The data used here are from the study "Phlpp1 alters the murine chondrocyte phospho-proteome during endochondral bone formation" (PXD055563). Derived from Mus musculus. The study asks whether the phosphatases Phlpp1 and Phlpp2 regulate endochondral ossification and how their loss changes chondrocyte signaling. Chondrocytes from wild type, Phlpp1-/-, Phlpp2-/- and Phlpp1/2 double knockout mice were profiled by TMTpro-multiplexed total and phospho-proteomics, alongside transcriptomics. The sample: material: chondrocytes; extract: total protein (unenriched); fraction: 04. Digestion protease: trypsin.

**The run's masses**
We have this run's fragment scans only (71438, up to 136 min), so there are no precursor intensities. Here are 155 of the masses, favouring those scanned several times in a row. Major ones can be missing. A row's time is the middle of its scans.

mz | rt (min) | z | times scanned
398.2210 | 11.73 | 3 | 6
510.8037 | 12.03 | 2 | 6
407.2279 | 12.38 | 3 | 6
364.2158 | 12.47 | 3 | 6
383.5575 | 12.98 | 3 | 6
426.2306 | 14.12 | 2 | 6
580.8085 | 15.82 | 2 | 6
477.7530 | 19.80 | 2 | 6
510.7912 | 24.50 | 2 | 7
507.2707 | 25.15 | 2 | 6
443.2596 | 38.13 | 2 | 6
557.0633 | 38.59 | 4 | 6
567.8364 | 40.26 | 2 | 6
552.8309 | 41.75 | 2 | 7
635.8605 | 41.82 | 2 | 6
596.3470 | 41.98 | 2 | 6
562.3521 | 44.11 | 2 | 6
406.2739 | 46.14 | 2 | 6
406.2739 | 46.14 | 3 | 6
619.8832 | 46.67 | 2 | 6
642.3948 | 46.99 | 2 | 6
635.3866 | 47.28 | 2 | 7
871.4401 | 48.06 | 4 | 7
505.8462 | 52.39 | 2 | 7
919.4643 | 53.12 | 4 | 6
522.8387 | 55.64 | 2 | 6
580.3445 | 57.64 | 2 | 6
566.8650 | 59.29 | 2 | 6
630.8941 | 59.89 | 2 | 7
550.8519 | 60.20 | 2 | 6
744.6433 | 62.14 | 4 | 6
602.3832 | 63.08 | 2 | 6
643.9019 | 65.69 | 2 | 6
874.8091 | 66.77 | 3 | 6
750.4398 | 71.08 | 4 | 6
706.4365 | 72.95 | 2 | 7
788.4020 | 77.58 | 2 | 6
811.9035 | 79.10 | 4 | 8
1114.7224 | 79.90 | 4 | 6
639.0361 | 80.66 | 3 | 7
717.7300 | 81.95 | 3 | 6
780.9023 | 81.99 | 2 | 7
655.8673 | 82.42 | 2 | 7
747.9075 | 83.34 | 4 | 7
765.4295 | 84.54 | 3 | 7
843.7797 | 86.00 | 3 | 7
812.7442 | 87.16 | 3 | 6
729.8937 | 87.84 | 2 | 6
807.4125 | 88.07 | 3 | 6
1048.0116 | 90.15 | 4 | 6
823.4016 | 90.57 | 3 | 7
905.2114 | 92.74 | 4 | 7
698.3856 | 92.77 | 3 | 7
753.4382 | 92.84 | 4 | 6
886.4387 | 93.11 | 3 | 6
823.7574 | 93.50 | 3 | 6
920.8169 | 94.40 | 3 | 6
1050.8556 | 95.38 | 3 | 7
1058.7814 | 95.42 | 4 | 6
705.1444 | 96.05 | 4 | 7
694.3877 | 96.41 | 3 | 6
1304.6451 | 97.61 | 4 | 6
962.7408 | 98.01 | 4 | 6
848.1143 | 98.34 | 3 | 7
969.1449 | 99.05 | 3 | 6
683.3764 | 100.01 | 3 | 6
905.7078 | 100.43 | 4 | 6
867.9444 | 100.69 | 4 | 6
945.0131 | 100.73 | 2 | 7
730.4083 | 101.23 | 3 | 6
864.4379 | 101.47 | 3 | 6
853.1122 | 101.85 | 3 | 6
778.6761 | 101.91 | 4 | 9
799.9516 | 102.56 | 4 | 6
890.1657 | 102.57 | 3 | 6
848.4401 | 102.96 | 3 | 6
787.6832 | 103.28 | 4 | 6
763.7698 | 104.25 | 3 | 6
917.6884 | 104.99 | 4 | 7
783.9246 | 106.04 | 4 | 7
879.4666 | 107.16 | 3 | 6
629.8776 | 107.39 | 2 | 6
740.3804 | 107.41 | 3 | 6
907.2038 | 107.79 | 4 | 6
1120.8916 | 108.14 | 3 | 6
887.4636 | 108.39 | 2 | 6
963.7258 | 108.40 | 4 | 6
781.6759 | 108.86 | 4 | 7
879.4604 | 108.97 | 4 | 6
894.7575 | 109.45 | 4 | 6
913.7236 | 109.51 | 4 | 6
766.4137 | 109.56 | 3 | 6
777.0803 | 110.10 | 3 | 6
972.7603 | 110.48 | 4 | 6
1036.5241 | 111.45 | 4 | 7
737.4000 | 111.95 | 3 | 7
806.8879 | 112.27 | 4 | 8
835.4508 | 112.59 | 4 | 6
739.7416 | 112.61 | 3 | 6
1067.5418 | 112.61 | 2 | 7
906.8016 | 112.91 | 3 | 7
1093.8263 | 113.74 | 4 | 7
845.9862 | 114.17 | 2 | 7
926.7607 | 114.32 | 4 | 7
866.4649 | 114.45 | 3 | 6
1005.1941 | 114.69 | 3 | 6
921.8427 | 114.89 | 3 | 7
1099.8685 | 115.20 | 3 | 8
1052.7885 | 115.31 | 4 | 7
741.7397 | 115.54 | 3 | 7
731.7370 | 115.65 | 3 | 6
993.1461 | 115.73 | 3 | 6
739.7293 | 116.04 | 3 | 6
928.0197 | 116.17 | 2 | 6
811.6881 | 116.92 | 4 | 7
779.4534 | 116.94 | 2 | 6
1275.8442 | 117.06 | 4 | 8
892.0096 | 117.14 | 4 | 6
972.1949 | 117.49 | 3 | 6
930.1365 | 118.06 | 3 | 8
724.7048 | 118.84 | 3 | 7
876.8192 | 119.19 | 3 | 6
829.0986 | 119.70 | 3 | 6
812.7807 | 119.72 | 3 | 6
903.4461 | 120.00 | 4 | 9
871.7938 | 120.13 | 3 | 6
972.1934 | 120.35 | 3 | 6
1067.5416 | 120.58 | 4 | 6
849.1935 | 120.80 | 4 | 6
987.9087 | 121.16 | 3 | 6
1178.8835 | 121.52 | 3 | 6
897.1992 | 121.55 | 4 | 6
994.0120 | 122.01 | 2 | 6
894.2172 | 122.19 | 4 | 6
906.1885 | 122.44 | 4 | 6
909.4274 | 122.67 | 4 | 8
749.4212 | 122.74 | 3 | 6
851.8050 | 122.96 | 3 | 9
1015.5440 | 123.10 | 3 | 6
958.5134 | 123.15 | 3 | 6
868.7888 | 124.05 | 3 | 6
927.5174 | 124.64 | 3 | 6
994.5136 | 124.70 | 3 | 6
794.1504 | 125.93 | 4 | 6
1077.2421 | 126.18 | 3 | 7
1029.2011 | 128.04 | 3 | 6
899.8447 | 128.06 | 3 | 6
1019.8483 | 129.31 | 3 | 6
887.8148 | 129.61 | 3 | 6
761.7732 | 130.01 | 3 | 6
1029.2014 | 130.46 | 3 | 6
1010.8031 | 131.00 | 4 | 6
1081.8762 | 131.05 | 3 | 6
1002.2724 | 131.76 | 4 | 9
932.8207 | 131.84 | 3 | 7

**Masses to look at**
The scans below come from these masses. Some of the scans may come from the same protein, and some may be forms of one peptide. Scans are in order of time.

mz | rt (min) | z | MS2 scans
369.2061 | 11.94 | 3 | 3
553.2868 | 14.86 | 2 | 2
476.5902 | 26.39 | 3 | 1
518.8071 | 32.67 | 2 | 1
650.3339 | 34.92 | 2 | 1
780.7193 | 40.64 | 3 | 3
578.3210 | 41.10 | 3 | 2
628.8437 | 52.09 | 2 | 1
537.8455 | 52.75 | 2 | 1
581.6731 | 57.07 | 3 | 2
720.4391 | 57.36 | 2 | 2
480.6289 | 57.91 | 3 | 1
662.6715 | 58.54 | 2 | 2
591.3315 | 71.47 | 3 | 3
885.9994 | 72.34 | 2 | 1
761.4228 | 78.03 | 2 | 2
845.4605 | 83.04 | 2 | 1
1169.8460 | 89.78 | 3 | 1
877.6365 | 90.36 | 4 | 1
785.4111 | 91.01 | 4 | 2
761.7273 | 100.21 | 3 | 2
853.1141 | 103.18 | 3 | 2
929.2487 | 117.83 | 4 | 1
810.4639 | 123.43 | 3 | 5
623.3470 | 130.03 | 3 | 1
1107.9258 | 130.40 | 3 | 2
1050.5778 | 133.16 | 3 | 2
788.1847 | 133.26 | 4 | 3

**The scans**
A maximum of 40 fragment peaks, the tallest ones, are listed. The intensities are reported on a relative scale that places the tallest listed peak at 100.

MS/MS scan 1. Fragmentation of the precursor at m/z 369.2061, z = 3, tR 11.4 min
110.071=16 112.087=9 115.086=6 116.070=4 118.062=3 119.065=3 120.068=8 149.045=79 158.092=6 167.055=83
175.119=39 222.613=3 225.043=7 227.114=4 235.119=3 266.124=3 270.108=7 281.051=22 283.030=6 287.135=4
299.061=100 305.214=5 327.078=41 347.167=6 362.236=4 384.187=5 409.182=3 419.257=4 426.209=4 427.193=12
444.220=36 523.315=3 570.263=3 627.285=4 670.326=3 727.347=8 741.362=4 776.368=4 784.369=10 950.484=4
Proposed peptides:
1. (tmtpro)-GGSRPGDR (almost certain)
Protein: Eukaryotic translation initiation factor 4H (Eif4h, Q9WUK2)
Fragment annotation: [(112.087, "imm(R-NH3)"), (158.092, "y1-NH3"), (175.119, "y1"), (222.613, "y4^2+"), (270.108, "PGD internal"), (305.214, "cleaved tag"), (347.167, "y3"), (362.236, "b1"), (419.257, "b2"), (426.209, "y4-H2O"), (427.193, "y4-NH3"), (444.220, "y4"), (670.326, "y6-NH3"), (727.347, "y7-NH3")]

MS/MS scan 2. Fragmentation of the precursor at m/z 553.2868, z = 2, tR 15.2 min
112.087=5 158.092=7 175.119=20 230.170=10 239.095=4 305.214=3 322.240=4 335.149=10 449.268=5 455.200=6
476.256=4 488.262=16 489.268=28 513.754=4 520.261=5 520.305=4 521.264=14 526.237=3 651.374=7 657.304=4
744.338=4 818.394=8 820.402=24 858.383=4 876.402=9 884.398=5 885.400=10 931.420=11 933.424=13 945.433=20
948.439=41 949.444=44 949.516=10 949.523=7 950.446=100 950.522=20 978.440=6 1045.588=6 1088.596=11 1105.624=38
Proposed peptides:
1. (tmtpro)-GSAGGH(ox)GSR (about even)
Protein: Eukaryotic translation initiation factor 4H (Eif4h, Q9WUK2), if the peptide is right
Fragment annotation: [(112.087, "imm(R-NH3)"), (158.092, "y1-NH3"), (175.119, "y1"), (305.214, "cleaved tag"), (449.268, "b2"), (455.200, "y4-NH3"), (520.305, "b3"), (657.304, "y7"), (744.338, "y8")]

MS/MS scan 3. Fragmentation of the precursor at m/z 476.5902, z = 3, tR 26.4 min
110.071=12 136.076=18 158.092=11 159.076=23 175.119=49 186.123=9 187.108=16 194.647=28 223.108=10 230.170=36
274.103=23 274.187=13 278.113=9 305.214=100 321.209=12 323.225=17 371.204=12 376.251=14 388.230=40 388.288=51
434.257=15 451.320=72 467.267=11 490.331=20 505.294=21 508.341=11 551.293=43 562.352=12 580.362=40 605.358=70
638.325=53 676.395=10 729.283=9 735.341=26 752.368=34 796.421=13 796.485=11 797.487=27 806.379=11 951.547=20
Proposed peptides:
1. K(tmtpro)GDANSYNVR (more likely than not)
2. (tmtpro)-KGDANSYNVR (less likely)
These differ only in where the modification sits.
Protein: Ephrin type-A receptor 2 (Epha2, Q03145)
Fragment annotation, taking the likeliest candidate: [(136.076, "imm(Y)"), (158.092, "y1-NH3"), (175.119, "y1"), (274.187, "y2"), (305.214, "cleaved tag"), (371.204, "y3-NH3"), (388.230, "y3"), (490.331, "b2"), (551.293, "y4"), (605.358, "b3"), (638.325, "y5"), (676.395, "b4"), (735.341, "y6-NH3"), (752.368, "y6"), (806.379, "y7-NH3")]

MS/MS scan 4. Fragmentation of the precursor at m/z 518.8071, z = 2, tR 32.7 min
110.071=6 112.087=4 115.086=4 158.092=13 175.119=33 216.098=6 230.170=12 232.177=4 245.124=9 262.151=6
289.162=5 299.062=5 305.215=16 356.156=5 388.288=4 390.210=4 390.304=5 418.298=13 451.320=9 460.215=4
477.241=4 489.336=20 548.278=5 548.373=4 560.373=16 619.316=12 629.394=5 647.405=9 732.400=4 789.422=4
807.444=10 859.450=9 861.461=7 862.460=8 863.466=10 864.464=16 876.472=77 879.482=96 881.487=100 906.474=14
Proposed peptides:
1. (tmtpro)-LAASQSR (almost certain)
Protein: Insulin-like growth factor-binding protein 4 (Igfbp4, P47879)
Fragment annotation: [(112.087, "imm(R-NH3)"), (158.092, "y1-NH3"), (175.119, "y1"), (245.124, "y2-NH3"), (262.151, "y2"), (305.215, "cleaved tag"), (390.210, "y3"), (390.304, "a1"), (418.298, "b1"), (460.215, "y4-NH3"), (477.241, "y4"), (489.336, "b2"), (548.278, "y5"), (560.373, "b3"), (619.316, "y6"), (629.394, "b4-H2O"), (647.405, "b4")]

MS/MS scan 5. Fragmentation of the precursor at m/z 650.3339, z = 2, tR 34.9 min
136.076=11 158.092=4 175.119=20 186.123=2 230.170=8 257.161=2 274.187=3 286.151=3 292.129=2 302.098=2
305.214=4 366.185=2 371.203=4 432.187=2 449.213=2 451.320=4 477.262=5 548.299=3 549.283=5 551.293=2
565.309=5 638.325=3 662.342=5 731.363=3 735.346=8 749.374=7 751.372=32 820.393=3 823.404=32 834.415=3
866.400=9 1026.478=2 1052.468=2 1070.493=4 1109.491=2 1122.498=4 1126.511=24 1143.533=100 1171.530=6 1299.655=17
Proposed peptides:
1. (tmtpro)-GDANSYNVR (almost certain)
Protein: Ephrin type-A receptor 2 (Epha2, Q03145)
Fragment annotation: [(136.076, "imm(Y)"), (158.092, "y1-NH3"), (175.119, "y1"), (257.161, "y2-NH3"), (274.187, "y2"), (305.214, "cleaved tag"), (371.203, "y3-NH3"), (477.262, "b2"), (548.299, "b3"), (551.293, "y4"), (638.325, "y5"), (662.342, "b4"), (731.363, "b5-H2O"), (735.346, "y6-NH3"), (749.374, "b5"), (823.404, "y7"), (1026.478, "b7"), (1299.655, "parent")]

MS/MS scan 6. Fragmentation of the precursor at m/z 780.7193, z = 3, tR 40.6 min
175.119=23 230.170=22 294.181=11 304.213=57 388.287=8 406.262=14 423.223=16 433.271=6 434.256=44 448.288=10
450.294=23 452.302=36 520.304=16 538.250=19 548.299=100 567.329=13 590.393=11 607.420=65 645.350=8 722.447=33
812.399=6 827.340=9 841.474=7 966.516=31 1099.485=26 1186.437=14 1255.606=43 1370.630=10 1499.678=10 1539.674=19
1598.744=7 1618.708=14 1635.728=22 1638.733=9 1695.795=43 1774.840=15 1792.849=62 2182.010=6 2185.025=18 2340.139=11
Proposed peptides:
1. (tmtpro)-ENPPVEDSSDEDDK(tmtpro)R (almost certain)
Protein: Dolichyl-diphosphooligosaccharide--protein glycosyltransferase subunit STT3B (Stt3b, Q3TDQ1)
Fragment annotation: [(175.119, "y1"), (294.181, "PPV internal"), (304.213, "y2^2+"), (406.262, "a1"), (423.223, "PPVE internal"), (434.256, "b1"), (520.304, "a2"), (538.250, "PPVED internal"), (548.299, "b2"), (590.393, "y2-NH3"), (607.420, "y2"), (645.350, "b3"), (722.447, "y3"), (841.474, "b5"), (966.516, "y5"), (1255.606, "y8"), (1370.630, "y9"), (1499.678, "y10"), (1598.744, "y11"), (1618.708, "b12"), (1695.795, "y12"), (1774.840, "y13-H2O"), (1792.849, "y13"), (2340.139, "parent")]

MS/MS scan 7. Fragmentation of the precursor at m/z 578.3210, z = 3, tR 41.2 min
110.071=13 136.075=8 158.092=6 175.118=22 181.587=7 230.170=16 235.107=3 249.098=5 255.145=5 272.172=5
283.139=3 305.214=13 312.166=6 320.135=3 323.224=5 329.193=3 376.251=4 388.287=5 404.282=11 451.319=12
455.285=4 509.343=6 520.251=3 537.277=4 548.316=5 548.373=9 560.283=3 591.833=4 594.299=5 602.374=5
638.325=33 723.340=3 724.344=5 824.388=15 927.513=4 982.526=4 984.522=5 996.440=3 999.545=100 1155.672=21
Proposed peptides:
1. (tmtpro)-K(tmtpro)GDAN(deam)SYNVR (almost certain)
Protein: Ephrin type-A receptor 2 (Epha2, Q03145)
Fragment annotation: [(136.075, "imm(Y)"), (158.092, "y1-NH3"), (175.118, "y1"), (305.214, "cleaved tag"), (455.285, "b3^2+"), (548.316, "b5^2+"), (591.833, "b6^2+"), (638.325, "y5"), (824.388, "y7"), (996.440, "y9")]

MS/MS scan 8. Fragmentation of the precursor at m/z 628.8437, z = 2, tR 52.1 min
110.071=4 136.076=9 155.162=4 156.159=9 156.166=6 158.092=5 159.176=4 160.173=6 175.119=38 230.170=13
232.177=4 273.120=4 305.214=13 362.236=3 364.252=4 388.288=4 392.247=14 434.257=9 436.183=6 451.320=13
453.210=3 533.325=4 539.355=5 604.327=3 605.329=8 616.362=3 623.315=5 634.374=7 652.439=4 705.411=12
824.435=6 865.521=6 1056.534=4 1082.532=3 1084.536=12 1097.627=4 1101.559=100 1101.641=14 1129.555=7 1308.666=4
Proposed peptides:
1. (tmtpro)-EVTAVYDR (almost certain)
Protein: Pre-mRNA-processing factor 39 (Prpf39, Q8K2Z2)
Fragment annotation: [(136.076, "imm(Y)"), (158.092, "y1-NH3"), (175.119, "y1"), (273.120, "y2-NH3"), (305.214, "cleaved tag"), (434.257, "b1"), (436.183, "y3-NH3"), (453.210, "y3"), (533.325, "b2"), (616.362, "b3-H2O"), (623.315, "y5"), (634.374, "b3"), (705.411, "b4")]

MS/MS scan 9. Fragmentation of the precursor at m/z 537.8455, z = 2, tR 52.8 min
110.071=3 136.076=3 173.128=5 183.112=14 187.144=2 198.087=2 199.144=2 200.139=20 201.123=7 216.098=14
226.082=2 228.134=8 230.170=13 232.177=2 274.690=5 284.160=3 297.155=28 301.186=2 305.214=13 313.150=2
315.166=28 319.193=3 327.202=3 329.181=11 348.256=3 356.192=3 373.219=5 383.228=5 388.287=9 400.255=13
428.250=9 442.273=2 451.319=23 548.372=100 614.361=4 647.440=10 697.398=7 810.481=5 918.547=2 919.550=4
Proposed peptides:
1. VTNIVPK(tmtpro) (almost certain)
Protein: Dolichyl-diphosphooligosaccharide--protein glycosyltransferase subunit STT3B (Stt3b, Q3TDQ1)
Fragment annotation: [(173.128, "a2"), (183.112, "b2-H2O"), (198.087, "TN-H2O internal"), (200.139, "NI-CO internal"), (201.123, "b2"), (216.098, "TN internal"), (228.134, "NI internal"), (297.155, "b3-H2O"), (305.214, "cleaved tag"), (315.166, "b3"), (327.202, "NIV internal"), (329.181, "TNI internal"), (400.255, "a4"), (428.250, "b4"), (451.319, "y1"), (548.372, "y2"), (647.440, "y3")]

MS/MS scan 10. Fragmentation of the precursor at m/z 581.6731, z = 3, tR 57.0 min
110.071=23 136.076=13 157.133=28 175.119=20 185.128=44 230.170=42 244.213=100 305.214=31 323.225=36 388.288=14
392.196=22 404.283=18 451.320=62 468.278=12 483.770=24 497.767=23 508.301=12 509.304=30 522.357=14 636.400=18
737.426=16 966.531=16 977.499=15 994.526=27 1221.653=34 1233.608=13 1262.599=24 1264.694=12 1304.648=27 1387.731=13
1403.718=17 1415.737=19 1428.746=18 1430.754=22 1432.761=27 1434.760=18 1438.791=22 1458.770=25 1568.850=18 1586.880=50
Proposed peptides:
1. (tmtpro)-RFEQEINAK(tmtpro) (almost certain)
Protein: Serine/threonine-protein kinase 10 (Stk10, O55098)
Fragment annotation: [(305.214, "cleaved tag"), (451.320, "y1"), (497.767, "b5^2+"), (522.357, "y2"), (636.400, "y3"), (737.426, "b3"), (966.531, "a5"), (977.499, "b5-NH3"), (994.526, "b5"), (1221.653, "b7"), (1264.694, "y8-H2O")]

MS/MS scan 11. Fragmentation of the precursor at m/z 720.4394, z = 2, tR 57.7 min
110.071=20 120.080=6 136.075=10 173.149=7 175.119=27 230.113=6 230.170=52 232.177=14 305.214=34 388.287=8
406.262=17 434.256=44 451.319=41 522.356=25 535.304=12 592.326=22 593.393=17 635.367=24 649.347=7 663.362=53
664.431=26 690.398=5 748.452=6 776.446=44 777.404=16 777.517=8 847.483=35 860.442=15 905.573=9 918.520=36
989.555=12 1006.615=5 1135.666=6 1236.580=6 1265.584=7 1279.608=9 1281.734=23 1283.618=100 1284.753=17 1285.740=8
Proposed peptides:
1. (tmtpro)-ETGALAAAK(tmtpro) (almost certain)
Protein: Serine/threonine-protein kinase 10 (Stk10, O55098)
Fragment annotation: [(230.113, "TGA internal"), (305.214, "cleaved tag"), (406.262, "a1"), (434.256, "b1"), (451.319, "y1"), (522.356, "y2"), (535.304, "b2"), (592.326, "b3"), (593.393, "y3"), (635.367, "a4"), (663.362, "b4"), (664.431, "y4"), (748.452, "a5"), (776.446, "b5"), (777.517, "y5"), (847.483, "b6"), (905.573, "y7"), (918.520, "b7"), (989.555, "b8"), (1006.615, "y8")]

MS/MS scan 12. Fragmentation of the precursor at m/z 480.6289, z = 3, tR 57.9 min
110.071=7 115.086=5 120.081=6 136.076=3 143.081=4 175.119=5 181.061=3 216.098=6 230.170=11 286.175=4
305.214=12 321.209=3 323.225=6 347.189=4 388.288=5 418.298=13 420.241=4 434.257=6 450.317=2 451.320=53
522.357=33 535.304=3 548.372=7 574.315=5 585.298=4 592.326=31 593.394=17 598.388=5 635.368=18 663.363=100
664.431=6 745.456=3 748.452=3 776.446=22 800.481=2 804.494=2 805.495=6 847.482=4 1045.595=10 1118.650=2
Same neutral mass as scan 11, in a different charge state and at about the same time. Recurring here: that scan's b3, b4, b5, b6, y1, y2, y3 and y4.
Proposed peptides:
1. (tmtpro)-ETGALAAAK(tmtpro) (almost certain)
Protein: Serine/threonine-protein kinase 10 (Stk10, O55098)
Fragment annotation: [(115.086, "AA-CO internal"), (143.081, "AA internal"), (305.214, "cleaved tag"), (434.257, "b1"), (451.320, "y1"), (522.357, "y2"), (535.304, "b2"), (574.315, "b3-H2O"), (592.326, "b3"), (593.394, "y3"), (635.368, "a4"), (663.363, "b4"), (664.431, "y4"), (748.452, "a5"), (776.446, "b5"), (847.482, "b6")]

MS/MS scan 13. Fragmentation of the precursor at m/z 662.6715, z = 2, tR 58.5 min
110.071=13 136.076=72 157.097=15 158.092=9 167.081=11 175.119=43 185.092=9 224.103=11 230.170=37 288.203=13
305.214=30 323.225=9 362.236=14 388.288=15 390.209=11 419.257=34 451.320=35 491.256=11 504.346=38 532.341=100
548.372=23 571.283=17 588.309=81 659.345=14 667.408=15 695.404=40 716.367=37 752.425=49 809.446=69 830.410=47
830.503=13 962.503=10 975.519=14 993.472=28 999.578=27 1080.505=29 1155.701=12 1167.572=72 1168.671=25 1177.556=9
Proposed peptides: none found

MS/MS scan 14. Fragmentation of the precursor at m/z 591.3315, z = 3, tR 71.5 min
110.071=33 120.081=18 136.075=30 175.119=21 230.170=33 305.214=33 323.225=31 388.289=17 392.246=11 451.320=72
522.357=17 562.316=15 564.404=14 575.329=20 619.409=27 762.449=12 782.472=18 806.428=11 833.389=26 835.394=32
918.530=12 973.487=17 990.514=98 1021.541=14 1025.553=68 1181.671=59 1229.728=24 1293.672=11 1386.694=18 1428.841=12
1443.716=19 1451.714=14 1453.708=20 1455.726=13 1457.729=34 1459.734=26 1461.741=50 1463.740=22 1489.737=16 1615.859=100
Proposed peptides:
1. (tmtpro)-MRPWDYPAK(tmtpro) (almost certain)
Protein: Small ribosomal subunit protein mS34 (Mrps34, Q9JIK9)
Fragment annotation: [(136.075, "imm(Y)"), (305.214, "cleaved tag"), (451.320, "y1"), (522.357, "y2"), (575.329, "b2-NH3"), (619.409, "y3"), (782.472, "y4"), (973.487, "b5-NH3"), (990.514, "b5")]

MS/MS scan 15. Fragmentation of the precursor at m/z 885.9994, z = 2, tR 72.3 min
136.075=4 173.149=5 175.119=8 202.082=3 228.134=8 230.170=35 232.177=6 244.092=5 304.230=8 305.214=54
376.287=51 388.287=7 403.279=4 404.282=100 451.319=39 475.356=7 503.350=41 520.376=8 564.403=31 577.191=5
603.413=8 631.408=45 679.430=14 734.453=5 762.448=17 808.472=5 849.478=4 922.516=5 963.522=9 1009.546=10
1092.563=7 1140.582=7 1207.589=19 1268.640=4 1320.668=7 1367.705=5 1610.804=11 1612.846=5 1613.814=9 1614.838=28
Proposed peptides:
1. (tmtpro)-VVQMSNEDIK(tmtpro) (almost certain)
Protein: Ephrin type-A receptor 2 (Epha2, Q03145)
Fragment annotation: [(202.082, "SN internal"), (228.134, "VQ internal"), (244.092, "NE internal"), (305.214, "cleaved tag"), (376.287, "a1"), (404.282, "b1"), (451.319, "y1"), (475.356, "a2"), (503.350, "b2"), (564.403, "y2"), (603.413, "a3"), (631.408, "b3"), (679.430, "y3"), (734.453, "a4"), (762.448, "b4"), (808.472, "y4"), (849.478, "b5"), (922.516, "y5"), (963.522, "b6"), (1009.546, "y6"), (1092.563, "b7"), (1140.582, "y7"), (1207.589, "b8"), (1268.640, "y8"), (1320.668, "b9"), (1367.705, "y9")]

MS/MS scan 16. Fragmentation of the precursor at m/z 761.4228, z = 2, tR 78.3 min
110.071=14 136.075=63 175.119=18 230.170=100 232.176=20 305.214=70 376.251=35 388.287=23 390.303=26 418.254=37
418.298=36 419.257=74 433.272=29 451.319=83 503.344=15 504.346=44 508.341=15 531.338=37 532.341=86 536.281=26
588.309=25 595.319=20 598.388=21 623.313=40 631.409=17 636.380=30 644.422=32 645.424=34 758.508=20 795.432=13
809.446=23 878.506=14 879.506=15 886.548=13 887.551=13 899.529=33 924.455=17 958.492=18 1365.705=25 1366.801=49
Proposed peptides:
1. (tmtpro)-AC(cam)SPGFFK(tmtpro) (almost certain)
Protein: Ephrin type-A receptor 2 (Epha2, Q03145)
Fragment annotation: [(305.214, "cleaved tag"), (376.251, "b1"), (451.319, "y1"), (536.281, "b2"), (595.319, "a3"), (598.388, "y2"), (623.313, "b3"), (899.529, "y5"), (924.455, "b6")]

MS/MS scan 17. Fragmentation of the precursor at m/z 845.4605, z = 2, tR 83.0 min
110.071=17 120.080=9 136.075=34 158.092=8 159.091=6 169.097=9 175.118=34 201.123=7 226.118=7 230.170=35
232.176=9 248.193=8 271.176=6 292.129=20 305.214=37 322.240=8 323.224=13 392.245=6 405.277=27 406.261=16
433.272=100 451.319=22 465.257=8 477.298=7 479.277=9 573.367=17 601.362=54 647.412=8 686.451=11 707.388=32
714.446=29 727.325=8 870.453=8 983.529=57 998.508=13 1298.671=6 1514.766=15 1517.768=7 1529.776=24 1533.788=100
Proposed peptides:
1. (tmtpro)-SSIDYQYQLLR (almost certain)
Protein: CCR4-NOT transcription complex subunit 8 (Cnot8, Q9D8X5)
Fragment annotation: [(136.075, "imm(Y)"), (158.092, "y1-NH3"), (175.118, "y1"), (271.176, "y2-NH3"), (305.214, "cleaved tag"), (392.245, "b1"), (479.277, "b2"), (707.388, "b4"), (870.453, "b5"), (983.529, "y7"), (998.508, "b6"), (1298.671, "y10")]

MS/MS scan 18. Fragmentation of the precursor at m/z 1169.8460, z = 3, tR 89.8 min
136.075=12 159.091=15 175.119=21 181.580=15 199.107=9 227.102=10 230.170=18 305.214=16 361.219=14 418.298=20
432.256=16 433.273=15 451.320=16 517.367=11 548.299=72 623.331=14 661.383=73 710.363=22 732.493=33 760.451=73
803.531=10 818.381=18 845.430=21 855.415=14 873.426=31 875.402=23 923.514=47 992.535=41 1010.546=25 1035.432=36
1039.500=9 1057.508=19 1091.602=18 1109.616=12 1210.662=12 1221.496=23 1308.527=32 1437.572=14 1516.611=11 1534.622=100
Proposed peptides:
1. (tmtpro)-QDIVYSVTC(cam)EQC(cam)WPESGEC(cam)GPC(cam)EASVR (almost certain)
Protein: Ephrin type-A receptor 2 (Epha2, Q03145)
Fragment annotation: [(136.075, "imm(Y)"), (159.091, "imm(W)"), (175.119, "y1"), (199.107, "PE-CO internal"), (227.102, "PE internal"), (305.214, "cleaved tag"), (361.219, "y3"), (432.256, "y4"), (433.273, "b1"), (548.299, "b2"), (661.383, "b3"), (760.451, "b4"), (818.381, "y7"), (875.402, "y8"), (923.514, "b5"), (992.535, "b6-H2O"), (1010.546, "b6"), (1035.432, "y9"), (1091.602, "b7-H2O"), (1109.616, "b7"), (1210.662, "b8"), (1221.496, "y11"), (1308.527, "y12"), (1437.572, "y13"), (1516.611, "y14-H2O"), (1534.622, "y14")]

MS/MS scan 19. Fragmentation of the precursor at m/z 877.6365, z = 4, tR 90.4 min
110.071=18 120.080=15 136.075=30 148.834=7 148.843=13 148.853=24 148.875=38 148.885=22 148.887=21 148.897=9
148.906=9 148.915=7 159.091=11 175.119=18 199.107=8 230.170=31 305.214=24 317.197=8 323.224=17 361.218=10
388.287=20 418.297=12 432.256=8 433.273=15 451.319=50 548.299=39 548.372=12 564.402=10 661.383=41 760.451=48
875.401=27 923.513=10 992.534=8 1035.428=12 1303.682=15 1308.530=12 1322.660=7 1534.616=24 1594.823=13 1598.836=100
The same neutral mass as scan 18, at another charge. Recurring here: that scan's b5, y1, y3, y4, y8, y9, y12 and y14.
Proposed peptides:
1. (tmtpro)-QDIVYSVTC(cam)EQC(cam)WPESGEC(cam)GPC(cam)EASVR (highly likely)
Protein: Ephrin type-A receptor 2 (Epha2, Q03145)
Fragment annotation: [(136.075, "imm(Y)"), (159.091, "imm(W)"), (175.119, "y1"), (305.214, "cleaved tag"), (361.218, "y3"), (432.256, "y4"), (433.273, "b1"), (548.299, "b2"), (661.383, "b3"), (760.451, "b4"), (875.401, "y8"), (923.513, "b5"), (992.534, "b6-H2O"), (1035.428, "y9"), (1308.530, "y12"), (1534.616, "y14")]

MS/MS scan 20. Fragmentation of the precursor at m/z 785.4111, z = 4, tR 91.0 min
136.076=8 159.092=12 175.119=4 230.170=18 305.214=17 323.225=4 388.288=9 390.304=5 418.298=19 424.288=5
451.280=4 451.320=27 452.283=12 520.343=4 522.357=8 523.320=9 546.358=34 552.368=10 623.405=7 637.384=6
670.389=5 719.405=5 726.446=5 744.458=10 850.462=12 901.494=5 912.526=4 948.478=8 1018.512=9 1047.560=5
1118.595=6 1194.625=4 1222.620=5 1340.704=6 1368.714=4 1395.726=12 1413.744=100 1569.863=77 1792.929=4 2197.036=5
Proposed peptides:
1. (tmtpro)-LQPTWNDLGDK(tmtpro)YN(deam)SMEDAK(tmtpro) (about even)
2. (tmtpro)-LQPTWN(deam)DLGDK(tmtpro)YNSMEDAK(tmtpro) (less likely)
These differ only in where the modification sits.
Protein: Thioredoxin domain-containing protein 5 (Txndc5, Q91W90), if the peptide is right
Fragment annotation, taking the likeliest candidate: [(136.076, "imm(Y)"), (159.092, "imm(W)"), (305.214, "cleaved tag"), (390.304, "a1"), (418.298, "b1"), (451.320, "y1"), (522.357, "y2"), (546.358, "b2"), (637.384, "y3"), (726.446, "b4-H2O"), (744.458, "b4"), (912.526, "b5-H2O")]

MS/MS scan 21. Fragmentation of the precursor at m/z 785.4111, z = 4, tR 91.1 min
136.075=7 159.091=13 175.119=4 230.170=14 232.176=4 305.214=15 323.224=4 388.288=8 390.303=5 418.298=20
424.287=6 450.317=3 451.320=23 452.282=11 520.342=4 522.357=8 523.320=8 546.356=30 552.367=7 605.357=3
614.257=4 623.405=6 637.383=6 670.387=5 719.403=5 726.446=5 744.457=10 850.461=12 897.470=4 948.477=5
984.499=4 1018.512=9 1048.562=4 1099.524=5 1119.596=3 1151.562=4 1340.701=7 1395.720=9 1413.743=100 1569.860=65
Proposed peptides:
1. (tmtpro)-LQPTWNDLGDK(tmtpro)YN(deam)SMEDAK(tmtpro) (highly likely)
Protein: Thioredoxin domain-containing protein 5 (Txndc5, Q91W90)
Fragment annotation: [(136.075, "imm(Y)"), (159.091, "imm(W)"), (305.214, "cleaved tag"), (390.303, "a1"), (418.298, "b1"), (451.320, "y1"), (522.357, "y2"), (546.356, "b2"), (605.357, "GDK(tmtpro) internal"), (614.257, "PTWND internal"), (637.383, "y3"), (726.446, "b4-H2O"), (744.457, "b4"), (897.470, "y5"), (984.499, "y6"), (1099.524, "y7")]

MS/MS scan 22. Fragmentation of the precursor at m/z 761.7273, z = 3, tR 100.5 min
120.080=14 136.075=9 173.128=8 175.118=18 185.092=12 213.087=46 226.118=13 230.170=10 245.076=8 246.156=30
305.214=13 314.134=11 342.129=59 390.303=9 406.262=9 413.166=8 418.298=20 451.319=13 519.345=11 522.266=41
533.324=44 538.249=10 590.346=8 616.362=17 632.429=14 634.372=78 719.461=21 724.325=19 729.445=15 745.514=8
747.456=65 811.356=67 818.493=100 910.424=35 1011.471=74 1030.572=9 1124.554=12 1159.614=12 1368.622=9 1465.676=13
Proposed peptides:
1. (tmtpro)-IDTIAPDEITVSSDFEAR (almost certain)
Protein: Ephrin type-A receptor 2 (Epha2, Q03145)
Fragment annotation: [(120.080, "imm(F)"), (175.118, "y1"), (185.092, "PD-CO internal"), (213.087, "PD internal"), (245.076, "DE internal"), (246.156, "y2"), (305.214, "cleaved tag"), (342.129, "PDE internal"), (390.303, "a1"), (413.166, "APDE internal"), (418.298, "b1"), (522.266, "y4"), (533.324, "b2"), (616.362, "b3-H2O"), (634.372, "b3"), (719.461, "a4"), (724.325, "y6"), (729.445, "b4-H2O"), (747.456, "b4"), (811.356, "y7"), (818.493, "b5"), (910.424, "y8"), (1011.471, "y9"), (1030.572, "b7"), (1124.554, "y10"), (1159.614, "b8"), (1368.622, "y12"), (1465.676, "y13")]

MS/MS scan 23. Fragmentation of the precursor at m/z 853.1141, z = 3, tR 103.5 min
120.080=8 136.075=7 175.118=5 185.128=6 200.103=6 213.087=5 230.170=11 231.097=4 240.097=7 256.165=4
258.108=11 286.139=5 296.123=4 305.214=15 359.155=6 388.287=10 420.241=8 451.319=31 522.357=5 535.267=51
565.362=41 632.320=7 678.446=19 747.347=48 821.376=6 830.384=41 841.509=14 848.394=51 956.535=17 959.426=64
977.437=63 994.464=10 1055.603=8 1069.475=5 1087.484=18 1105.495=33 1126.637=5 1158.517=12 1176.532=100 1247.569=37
Proposed peptides:
1. (tmtpro)-DDPDTEQAALAAVDYINK(tmtpro) (almost certain)
Protein: Alpha-2-HS-glycoprotein (AHSG, P12763, Bos taurus), a common contaminant
Fragment annotation: [(136.075, "imm(Y)"), (185.128, "AL internal"), (200.103, "QA internal"), (213.087, "DP internal"), (231.097, "TE internal"), (240.097, "EQ-H2O internal"), (256.165, "AAL internal"), (258.108, "EQ internal"), (286.139, "AVD internal"), (305.214, "cleaved tag"), (359.155, "TEQ internal"), (420.241, "b1"), (451.319, "y1"), (535.267, "b2"), (565.362, "y2"), (632.320, "b3"), (678.446, "y3"), (747.347, "b4"), (830.384, "b5-H2O"), (841.509, "y4"), (848.394, "b5"), (956.535, "y5"), (959.426, "b6-H2O"), (977.437, "b6"), (1055.603, "y6"), (1087.484, "b7-H2O"), (1105.495, "b7"), (1126.637, "y7"), (1158.517, "b8-H2O"), (1176.532, "b8"), (1247.569, "b9")]

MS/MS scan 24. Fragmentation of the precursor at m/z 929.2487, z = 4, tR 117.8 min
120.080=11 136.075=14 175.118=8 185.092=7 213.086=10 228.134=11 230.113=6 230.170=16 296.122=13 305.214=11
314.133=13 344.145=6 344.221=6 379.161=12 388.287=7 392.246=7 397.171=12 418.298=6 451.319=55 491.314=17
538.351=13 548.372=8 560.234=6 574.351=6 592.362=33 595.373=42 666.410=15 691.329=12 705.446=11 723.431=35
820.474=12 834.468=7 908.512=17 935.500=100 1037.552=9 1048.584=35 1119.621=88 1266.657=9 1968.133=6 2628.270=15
Proposed peptides:
1. (tmtpro)-SVTLDDLAPDTTYLVQVQALTQEGQGAGSK(tmtpro) (almost certain)
Protein: Ephrin type-A receptor 2 (Epha2, Q03145)
Fragment annotation: [(136.075, "imm(Y)"), (185.092, "PD-CO internal"), (213.086, "PD internal"), (228.134, "VQ internal"), (230.113, "TQ internal"), (296.122, "PDT-H2O internal"), (305.214, "cleaved tag"), (314.133, "PDT internal"), (344.145, "LDD internal"), (392.246, "b1"), (451.319, "y1"), (491.314, "b2"), (538.351, "y2"), (574.351, "b3-H2O"), (592.362, "b3"), (595.373, "y3"), (666.410, "y4"), (691.329, "PDTTYL internal"), (705.446, "b4"), (723.431, "y5"), (820.474, "b5"), (834.468, "y6-NH3"), (908.512, "y7"), (935.500, "b6"), (1037.552, "y8"), (1048.584, "b7"), (1119.621, "b8"), (1266.657, "y10")]

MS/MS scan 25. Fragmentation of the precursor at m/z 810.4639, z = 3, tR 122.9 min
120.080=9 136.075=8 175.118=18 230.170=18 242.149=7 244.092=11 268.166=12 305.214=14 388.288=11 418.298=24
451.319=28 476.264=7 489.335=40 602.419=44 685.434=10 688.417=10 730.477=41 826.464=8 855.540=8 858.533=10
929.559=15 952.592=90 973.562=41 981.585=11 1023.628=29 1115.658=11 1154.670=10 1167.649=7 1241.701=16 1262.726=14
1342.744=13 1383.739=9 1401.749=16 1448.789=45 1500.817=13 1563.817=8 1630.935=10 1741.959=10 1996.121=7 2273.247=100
Proposed peptides:
1. (tmtpro)-EK(tmtpro)DGEFSVLQLVGMLR (almost certain)
Protein: Ephrin type-A receptor 2 (Epha2, Q03145)
Fragment annotation: [(120.080, "imm(F)"), (175.118, "y1"), (305.214, "cleaved tag"), (476.264, "y4"), (688.417, "y6"), (929.559, "y8"), (981.585, "b3"), (1115.658, "y10"), (1167.649, "b5"), (1262.726, "y11"), (1383.739, "b7-H2O"), (1401.749, "b7"), (1448.789, "y13"), (1500.817, "b8"), (1563.817, "y14"), (1741.959, "b10"), (1996.121, "y15")]
Probably mixed in: (tmtpro)-LALQQDLTSMAPGLVIQAVR, 3+, precursor 810.14. Ions: b2 489.335, b3 602.419, y6 685.434, b4 730.477, y8 855.540, b5 858.533, y9 952.592, b6 973.562, y10 1023.628, y11 1154.670, y12 1241.701, y13 1342.744

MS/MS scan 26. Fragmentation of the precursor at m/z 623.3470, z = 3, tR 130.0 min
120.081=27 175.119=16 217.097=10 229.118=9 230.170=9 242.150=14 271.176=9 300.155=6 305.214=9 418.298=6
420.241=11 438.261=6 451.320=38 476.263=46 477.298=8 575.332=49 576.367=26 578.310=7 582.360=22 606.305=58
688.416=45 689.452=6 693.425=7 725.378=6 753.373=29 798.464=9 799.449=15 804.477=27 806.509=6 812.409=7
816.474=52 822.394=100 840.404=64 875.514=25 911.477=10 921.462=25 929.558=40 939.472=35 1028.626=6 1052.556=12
Compared with scan 25, this peptide measures about 561.35 Da lighter. Recurring here: scan 25's y1, y4, y6 and y8. Moved by the same mass: scan 25's b3 to 420.241 (b1 here), b5 to 606.305 (b3 here), b7 to 840.404 (b5 here), b8 to 939.472 (b6 here).
Proposed peptides:
1. (tmtpro)-DGEFSVLQLVGMLR (almost certain)
Protein: Ephrin type-A receptor 2 (Epha2, Q03145)
Fragment annotation: [(120.081, "imm(F)"), (175.119, "y1"), (242.150, "LQ internal"), (271.176, "y2-NH3"), (305.214, "cleaved tag"), (420.241, "b1"), (476.263, "y4"), (575.332, "y5"), (578.310, "a3"), (606.305, "b3"), (688.416, "y6"), (725.378, "a4"), (753.373, "b4"), (799.449, "y7-NH3"), (812.409, "a5"), (816.474, "y7"), (822.394, "b5-H2O"), (840.404, "b5"), (911.477, "a6"), (921.462, "b6-H2O"), (929.558, "y8"), (939.472, "b6"), (1028.626, "y9"), (1052.556, "b7")]
Probably mixed in: (tmtpro)-TAVLDAIDALMK(tmtpro), 3+, precursor 623.71. Ions: y1 451.320, b2 477.298, b3 576.367, y2 582.360, b4 689.452, b5 804.477, b6 875.514

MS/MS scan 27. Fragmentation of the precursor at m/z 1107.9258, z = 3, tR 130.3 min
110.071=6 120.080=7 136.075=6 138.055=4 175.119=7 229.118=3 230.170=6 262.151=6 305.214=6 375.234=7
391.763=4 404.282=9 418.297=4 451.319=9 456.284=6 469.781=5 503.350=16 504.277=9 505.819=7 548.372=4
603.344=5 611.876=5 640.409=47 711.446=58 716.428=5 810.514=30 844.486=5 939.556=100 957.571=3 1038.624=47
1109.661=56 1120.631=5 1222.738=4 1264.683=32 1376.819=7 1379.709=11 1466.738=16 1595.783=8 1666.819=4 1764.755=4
Proposed peptides:
1. (tmtpro)-VVHAVEVALATFNAESN(deam)GSYLQLVEISR (almost certain)
Protein: Alpha-2-HS-glycoprotein (AHSG, P12763, Bos taurus), a common contaminant
Fragment annotation: [(110.071, "imm(H)"), (120.080, "imm(F)"), (136.075, "imm(Y)"), (175.119, "y1"), (229.118, "VE internal"), (262.151, "y2"), (305.214, "cleaved tag"), (375.234, "y3"), (404.282, "b1"), (503.350, "b2"), (504.277, "y4"), (603.344, "y5"), (611.876, "b9^2+"), (640.409, "b3"), (711.446, "b4"), (716.428, "y6"), (810.514, "b5"), (844.486, "y7"), (939.556, "b6"), (957.571, "y8"), (1038.624, "b7"), (1109.661, "b8"), (1120.631, "y9"), (1222.738, "b9"), (1264.683, "y11"), (1376.819, "b11-H2O"), (1379.709, "y12"), (1466.738, "y13"), (1595.783, "y14"), (1666.819, "y15")]

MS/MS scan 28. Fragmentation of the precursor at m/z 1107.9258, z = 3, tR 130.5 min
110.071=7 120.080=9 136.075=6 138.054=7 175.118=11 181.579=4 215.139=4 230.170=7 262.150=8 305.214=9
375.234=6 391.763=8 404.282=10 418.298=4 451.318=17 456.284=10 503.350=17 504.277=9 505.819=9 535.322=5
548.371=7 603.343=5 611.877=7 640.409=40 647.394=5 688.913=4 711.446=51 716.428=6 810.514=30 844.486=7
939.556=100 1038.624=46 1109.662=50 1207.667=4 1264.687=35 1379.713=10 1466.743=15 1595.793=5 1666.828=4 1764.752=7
Same precursor as scan 27 and at about the same time. Shared peaks include scan 27's y5, y6, y7, y11, y12, y13, y14 and y15.
Proposed peptides:
1. (tmtpro)-VVHAVEVALATFNAESN(deam)GSYLQLVEISR (almost certain)
Protein: Alpha-2-HS-glycoprotein (AHSG, P12763, Bos taurus), a common contaminant
Fragment annotation: [(110.071, "imm(H)"), (120.080, "imm(F)"), (136.075, "imm(Y)"), (175.118, "y1"), (262.150, "y2"), (305.214, "cleaved tag"), (375.234, "y3"), (404.282, "b1"), (503.350, "b2"), (504.277, "y4"), (603.343, "y5"), (611.877, "b9^2+"), (640.409, "b3"), (647.394, "b10^2+"), (688.913, "b11-H2O^2+"), (711.446, "b4"), (716.428, "y6"), (810.514, "b5"), (844.486, "y7"), (939.556, "b6"), (1038.624, "b7"), (1109.662, "b8"), (1207.667, "y10"), (1264.687, "y11"), (1379.713, "y12"), (1466.743, "y13"), (1595.793, "y14"), (1666.828, "y15")]

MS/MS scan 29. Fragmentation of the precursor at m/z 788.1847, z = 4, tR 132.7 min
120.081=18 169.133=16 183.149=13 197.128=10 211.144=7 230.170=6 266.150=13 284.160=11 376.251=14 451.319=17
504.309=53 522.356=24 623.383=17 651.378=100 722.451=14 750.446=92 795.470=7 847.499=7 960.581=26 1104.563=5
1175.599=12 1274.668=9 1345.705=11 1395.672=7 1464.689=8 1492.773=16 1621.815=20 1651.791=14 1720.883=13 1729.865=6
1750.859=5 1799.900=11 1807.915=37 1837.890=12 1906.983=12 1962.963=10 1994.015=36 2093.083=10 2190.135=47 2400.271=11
Proposed peptides:
1. (tmtpro)-AQFVPLPVSVSVEFAVAATDC(cam)IAK(tmtpro) with a sodium ion in place of a proton (+21.982 Da) (unlocalised) (highly likely)
Protein: Alpha-2-HS-glycoprotein (AHSG, P12763, Bos taurus), a common contaminant
Fragment annotation: [(120.081, "imm(F)"), (169.133, "VP-CO internal"), (183.149, "PL-CO internal"), (197.128, "VP internal"), (211.144, "PL internal"), (266.150, "PVS-H2O internal"), (284.160, "PVS internal"), (376.251, "b1"), (451.319, "y1"), (504.309, "b2"), (522.356, "y2"), (623.383, "a3"), (651.378, "b3"), (722.451, "a4"), (750.446, "b4"), (795.470, "y4"), (847.499, "b5"), (960.581, "b6"), (1104.563, "y7"), (1175.599, "y8"), (1274.668, "y9"), (1345.705, "y10"), (1492.773, "y11"), (1621.815, "y12"), (1720.883, "y13"), (1807.915, "y14"), (1906.983, "y15"), (1994.015, "y16"), (2093.083, "y17"), (2190.135, "y18"), (2400.271, "y20")]

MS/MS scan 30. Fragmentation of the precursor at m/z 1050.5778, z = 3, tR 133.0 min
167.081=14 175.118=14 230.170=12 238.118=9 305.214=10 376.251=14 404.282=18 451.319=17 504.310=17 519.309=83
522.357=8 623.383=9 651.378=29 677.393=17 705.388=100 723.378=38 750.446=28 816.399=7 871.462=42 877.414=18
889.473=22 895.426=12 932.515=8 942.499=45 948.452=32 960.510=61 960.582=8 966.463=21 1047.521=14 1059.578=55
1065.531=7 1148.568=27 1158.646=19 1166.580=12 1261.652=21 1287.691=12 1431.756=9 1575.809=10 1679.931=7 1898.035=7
The same neutral mass and time as scan 29, whose b2, b3, b4, b6 and y2 are here too. So this is probably the same peptide, although on its own this scan gives no match.
Proposed peptides: unknown

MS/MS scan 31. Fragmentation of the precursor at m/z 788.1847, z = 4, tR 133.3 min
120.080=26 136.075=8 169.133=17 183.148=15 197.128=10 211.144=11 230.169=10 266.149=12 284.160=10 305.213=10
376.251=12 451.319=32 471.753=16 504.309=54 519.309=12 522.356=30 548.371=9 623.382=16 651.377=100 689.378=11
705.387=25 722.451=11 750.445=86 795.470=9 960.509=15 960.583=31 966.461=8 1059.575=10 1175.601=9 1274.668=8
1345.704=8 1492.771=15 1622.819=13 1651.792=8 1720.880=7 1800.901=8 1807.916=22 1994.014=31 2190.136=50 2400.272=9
The same precursor as scan 29. Shared peaks include scan 29's y9, y10, y11, y13, y14, y16, y18 and y20.
Proposed peptides:
1. (tmtpro)-AQFVPLPVSVSVEFAVAATDC(cam)IAK(tmtpro) and a sodium ion in place of a proton (+21.982 Da), position not fixed by the fragments (highly likely)
Protein: Alpha-2-HS-glycoprotein (AHSG, P12763, Bos taurus), a common contaminant
Fragment annotation: [(120.080, "imm(F)"), (169.133, "VP-CO internal"), (183.148, "PL-CO internal"), (197.128, "VP internal"), (211.144, "PL internal"), (266.149, "PVS-H2O internal"), (284.160, "PVS internal"), (305.213, "cleaved tag"), (376.251, "b1"), (451.319, "y1"), (504.309, "b2"), (522.356, "y2"), (623.382, "a3"), (651.377, "b3"), (722.451, "a4"), (750.445, "b4"), (795.470, "y4"), (960.583, "b6"), (1175.601, "y8"), (1274.668, "y9"), (1345.704, "y10"), (1492.771, "y11"), (1720.880, "y13"), (1807.916, "y14"), (1994.014, "y16"), (2190.136, "y18"), (2400.272, "y20")]

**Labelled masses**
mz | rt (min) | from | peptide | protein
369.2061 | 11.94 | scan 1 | (tmtpro)-GGSRPGDR | Eif4h
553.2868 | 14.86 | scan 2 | (tmtpro)-GSAGGH(ox)GSR (only a guess) | Eif4h, if the peptide is right
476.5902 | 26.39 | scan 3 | K(tmtpro)GDANSYNVR (site uncertain) | Epha2
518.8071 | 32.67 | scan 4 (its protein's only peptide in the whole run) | (tmtpro)-LAASQSR | Igfbp4 (rests on one peptide)
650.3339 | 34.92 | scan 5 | (tmtpro)-GDANSYNVR | Epha2
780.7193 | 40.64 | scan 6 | (tmtpro)-ENPPVEDSSDEDDK(tmtpro)R | Stt3b
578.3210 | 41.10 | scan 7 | (tmtpro)-K(tmtpro)GDAN(deam)SYNVR | Epha2
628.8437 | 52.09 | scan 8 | (tmtpro)-EVTAVYDR | Prpf39
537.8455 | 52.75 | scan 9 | VTNIVPK(tmtpro) | Stt3b
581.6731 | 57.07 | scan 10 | (tmtpro)-RFEQEINAK(tmtpro) | Stk10
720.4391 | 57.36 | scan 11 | (tmtpro)-ETGALAAAK(tmtpro) | Stk10
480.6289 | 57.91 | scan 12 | (tmtpro)-ETGALAAAK(tmtpro) | Stk10
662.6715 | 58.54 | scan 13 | unknown | -
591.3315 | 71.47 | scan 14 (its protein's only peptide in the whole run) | (tmtpro)-MRPWDYPAK(tmtpro) | Mrps34 (rests on one peptide)
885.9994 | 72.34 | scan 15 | (tmtpro)-VVQMSNEDIK(tmtpro) | Epha2
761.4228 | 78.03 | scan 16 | (tmtpro)-AC(cam)SPGFFK(tmtpro) | Epha2
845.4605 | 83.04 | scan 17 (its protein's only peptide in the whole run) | (tmtpro)-SSIDYQYQLLR | Cnot8 (rests on one peptide)
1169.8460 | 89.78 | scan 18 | (tmtpro)-QDIVYSVTC(cam)EQC(cam)WPESGEC(cam)GPC(cam)EASVR | Epha2
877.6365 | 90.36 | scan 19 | (tmtpro)-QDIVYSVTC(cam)EQC(cam)WPESGEC(cam)GPC(cam)EASVR | Epha2
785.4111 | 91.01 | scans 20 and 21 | (tmtpro)-LQPTWNDLGDK(tmtpro)YN(deam)SMEDAK(tmtpro) | Txndc5
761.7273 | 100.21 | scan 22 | (tmtpro)-IDTIAPDEITVSSDFEAR | Epha2
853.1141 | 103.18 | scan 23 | (tmtpro)-DDPDTEQAALAAVDYINK(tmtpro) | AHSG of Bos taurus, a contaminant
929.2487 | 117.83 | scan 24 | (tmtpro)-SVTLDDLAPDTTYLVQVQALTQEGQGAGSK(tmtpro) | Epha2
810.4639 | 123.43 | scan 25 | (tmtpro)-EK(tmtpro)DGEFSVLQLVGMLR | Epha2
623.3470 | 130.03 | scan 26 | (tmtpro)-DGEFSVLQLVGMLR | Epha2
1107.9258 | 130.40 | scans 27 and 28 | (tmtpro)-VVHAVEVALATFNAESN(deam)GSYLQLVEISR | AHSG of Bos taurus, a contaminant
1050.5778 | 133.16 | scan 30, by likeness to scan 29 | (tmtpro)-AQFVPLPVSVSVEFAVAATDC(cam)IAK(tmtpro) and a sodium ion in place of a proton (+21.982 Da), position not fixed by the fragments | AHSG of Bos taurus, a contaminant
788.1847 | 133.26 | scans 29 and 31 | (tmtpro)-AQFVPLPVSVSVEFAVAATDC(cam)IAK(tmtpro) + a sodium ion in place of a proton (+21.982 Da) (site open) | AHSG of Bos taurus, a contaminant

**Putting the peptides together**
- Scans 3, 5, 7, 15, 16, 18, 19, 22, 24, 25 and 26: 9 peptides of Ephrin type-A receptor 2 (Epha2, Q03145). These scans cover residues 141-158, 276-283, 359-385, 477-486, 492-521, 707-722 and 937-946 of its 977 residues.
- Scans 6 and 9: 2 peptides of Dolichyl-diphosphooligosaccharide--protein glycosyltransferase subunit STT3B (Stt3b, Q3TDQ1). These scans cover residues 488-502 and 784-790 of its 823 residues.
- Scans 10, 11 and 12: 2 peptides of Serine/threonine-protein kinase 10 (Stk10, O55098). These scans cover residues 57-65 and 596-604 of its 966 residues.
- Scans 23, 27, 28, 29 and 31: 3 peptides of Alpha-2-HS-glycoprotein (AHSG, P12763, Bos taurus), a common contaminant. These scans cover residues 33-50 and 160-211 of its 359 residues.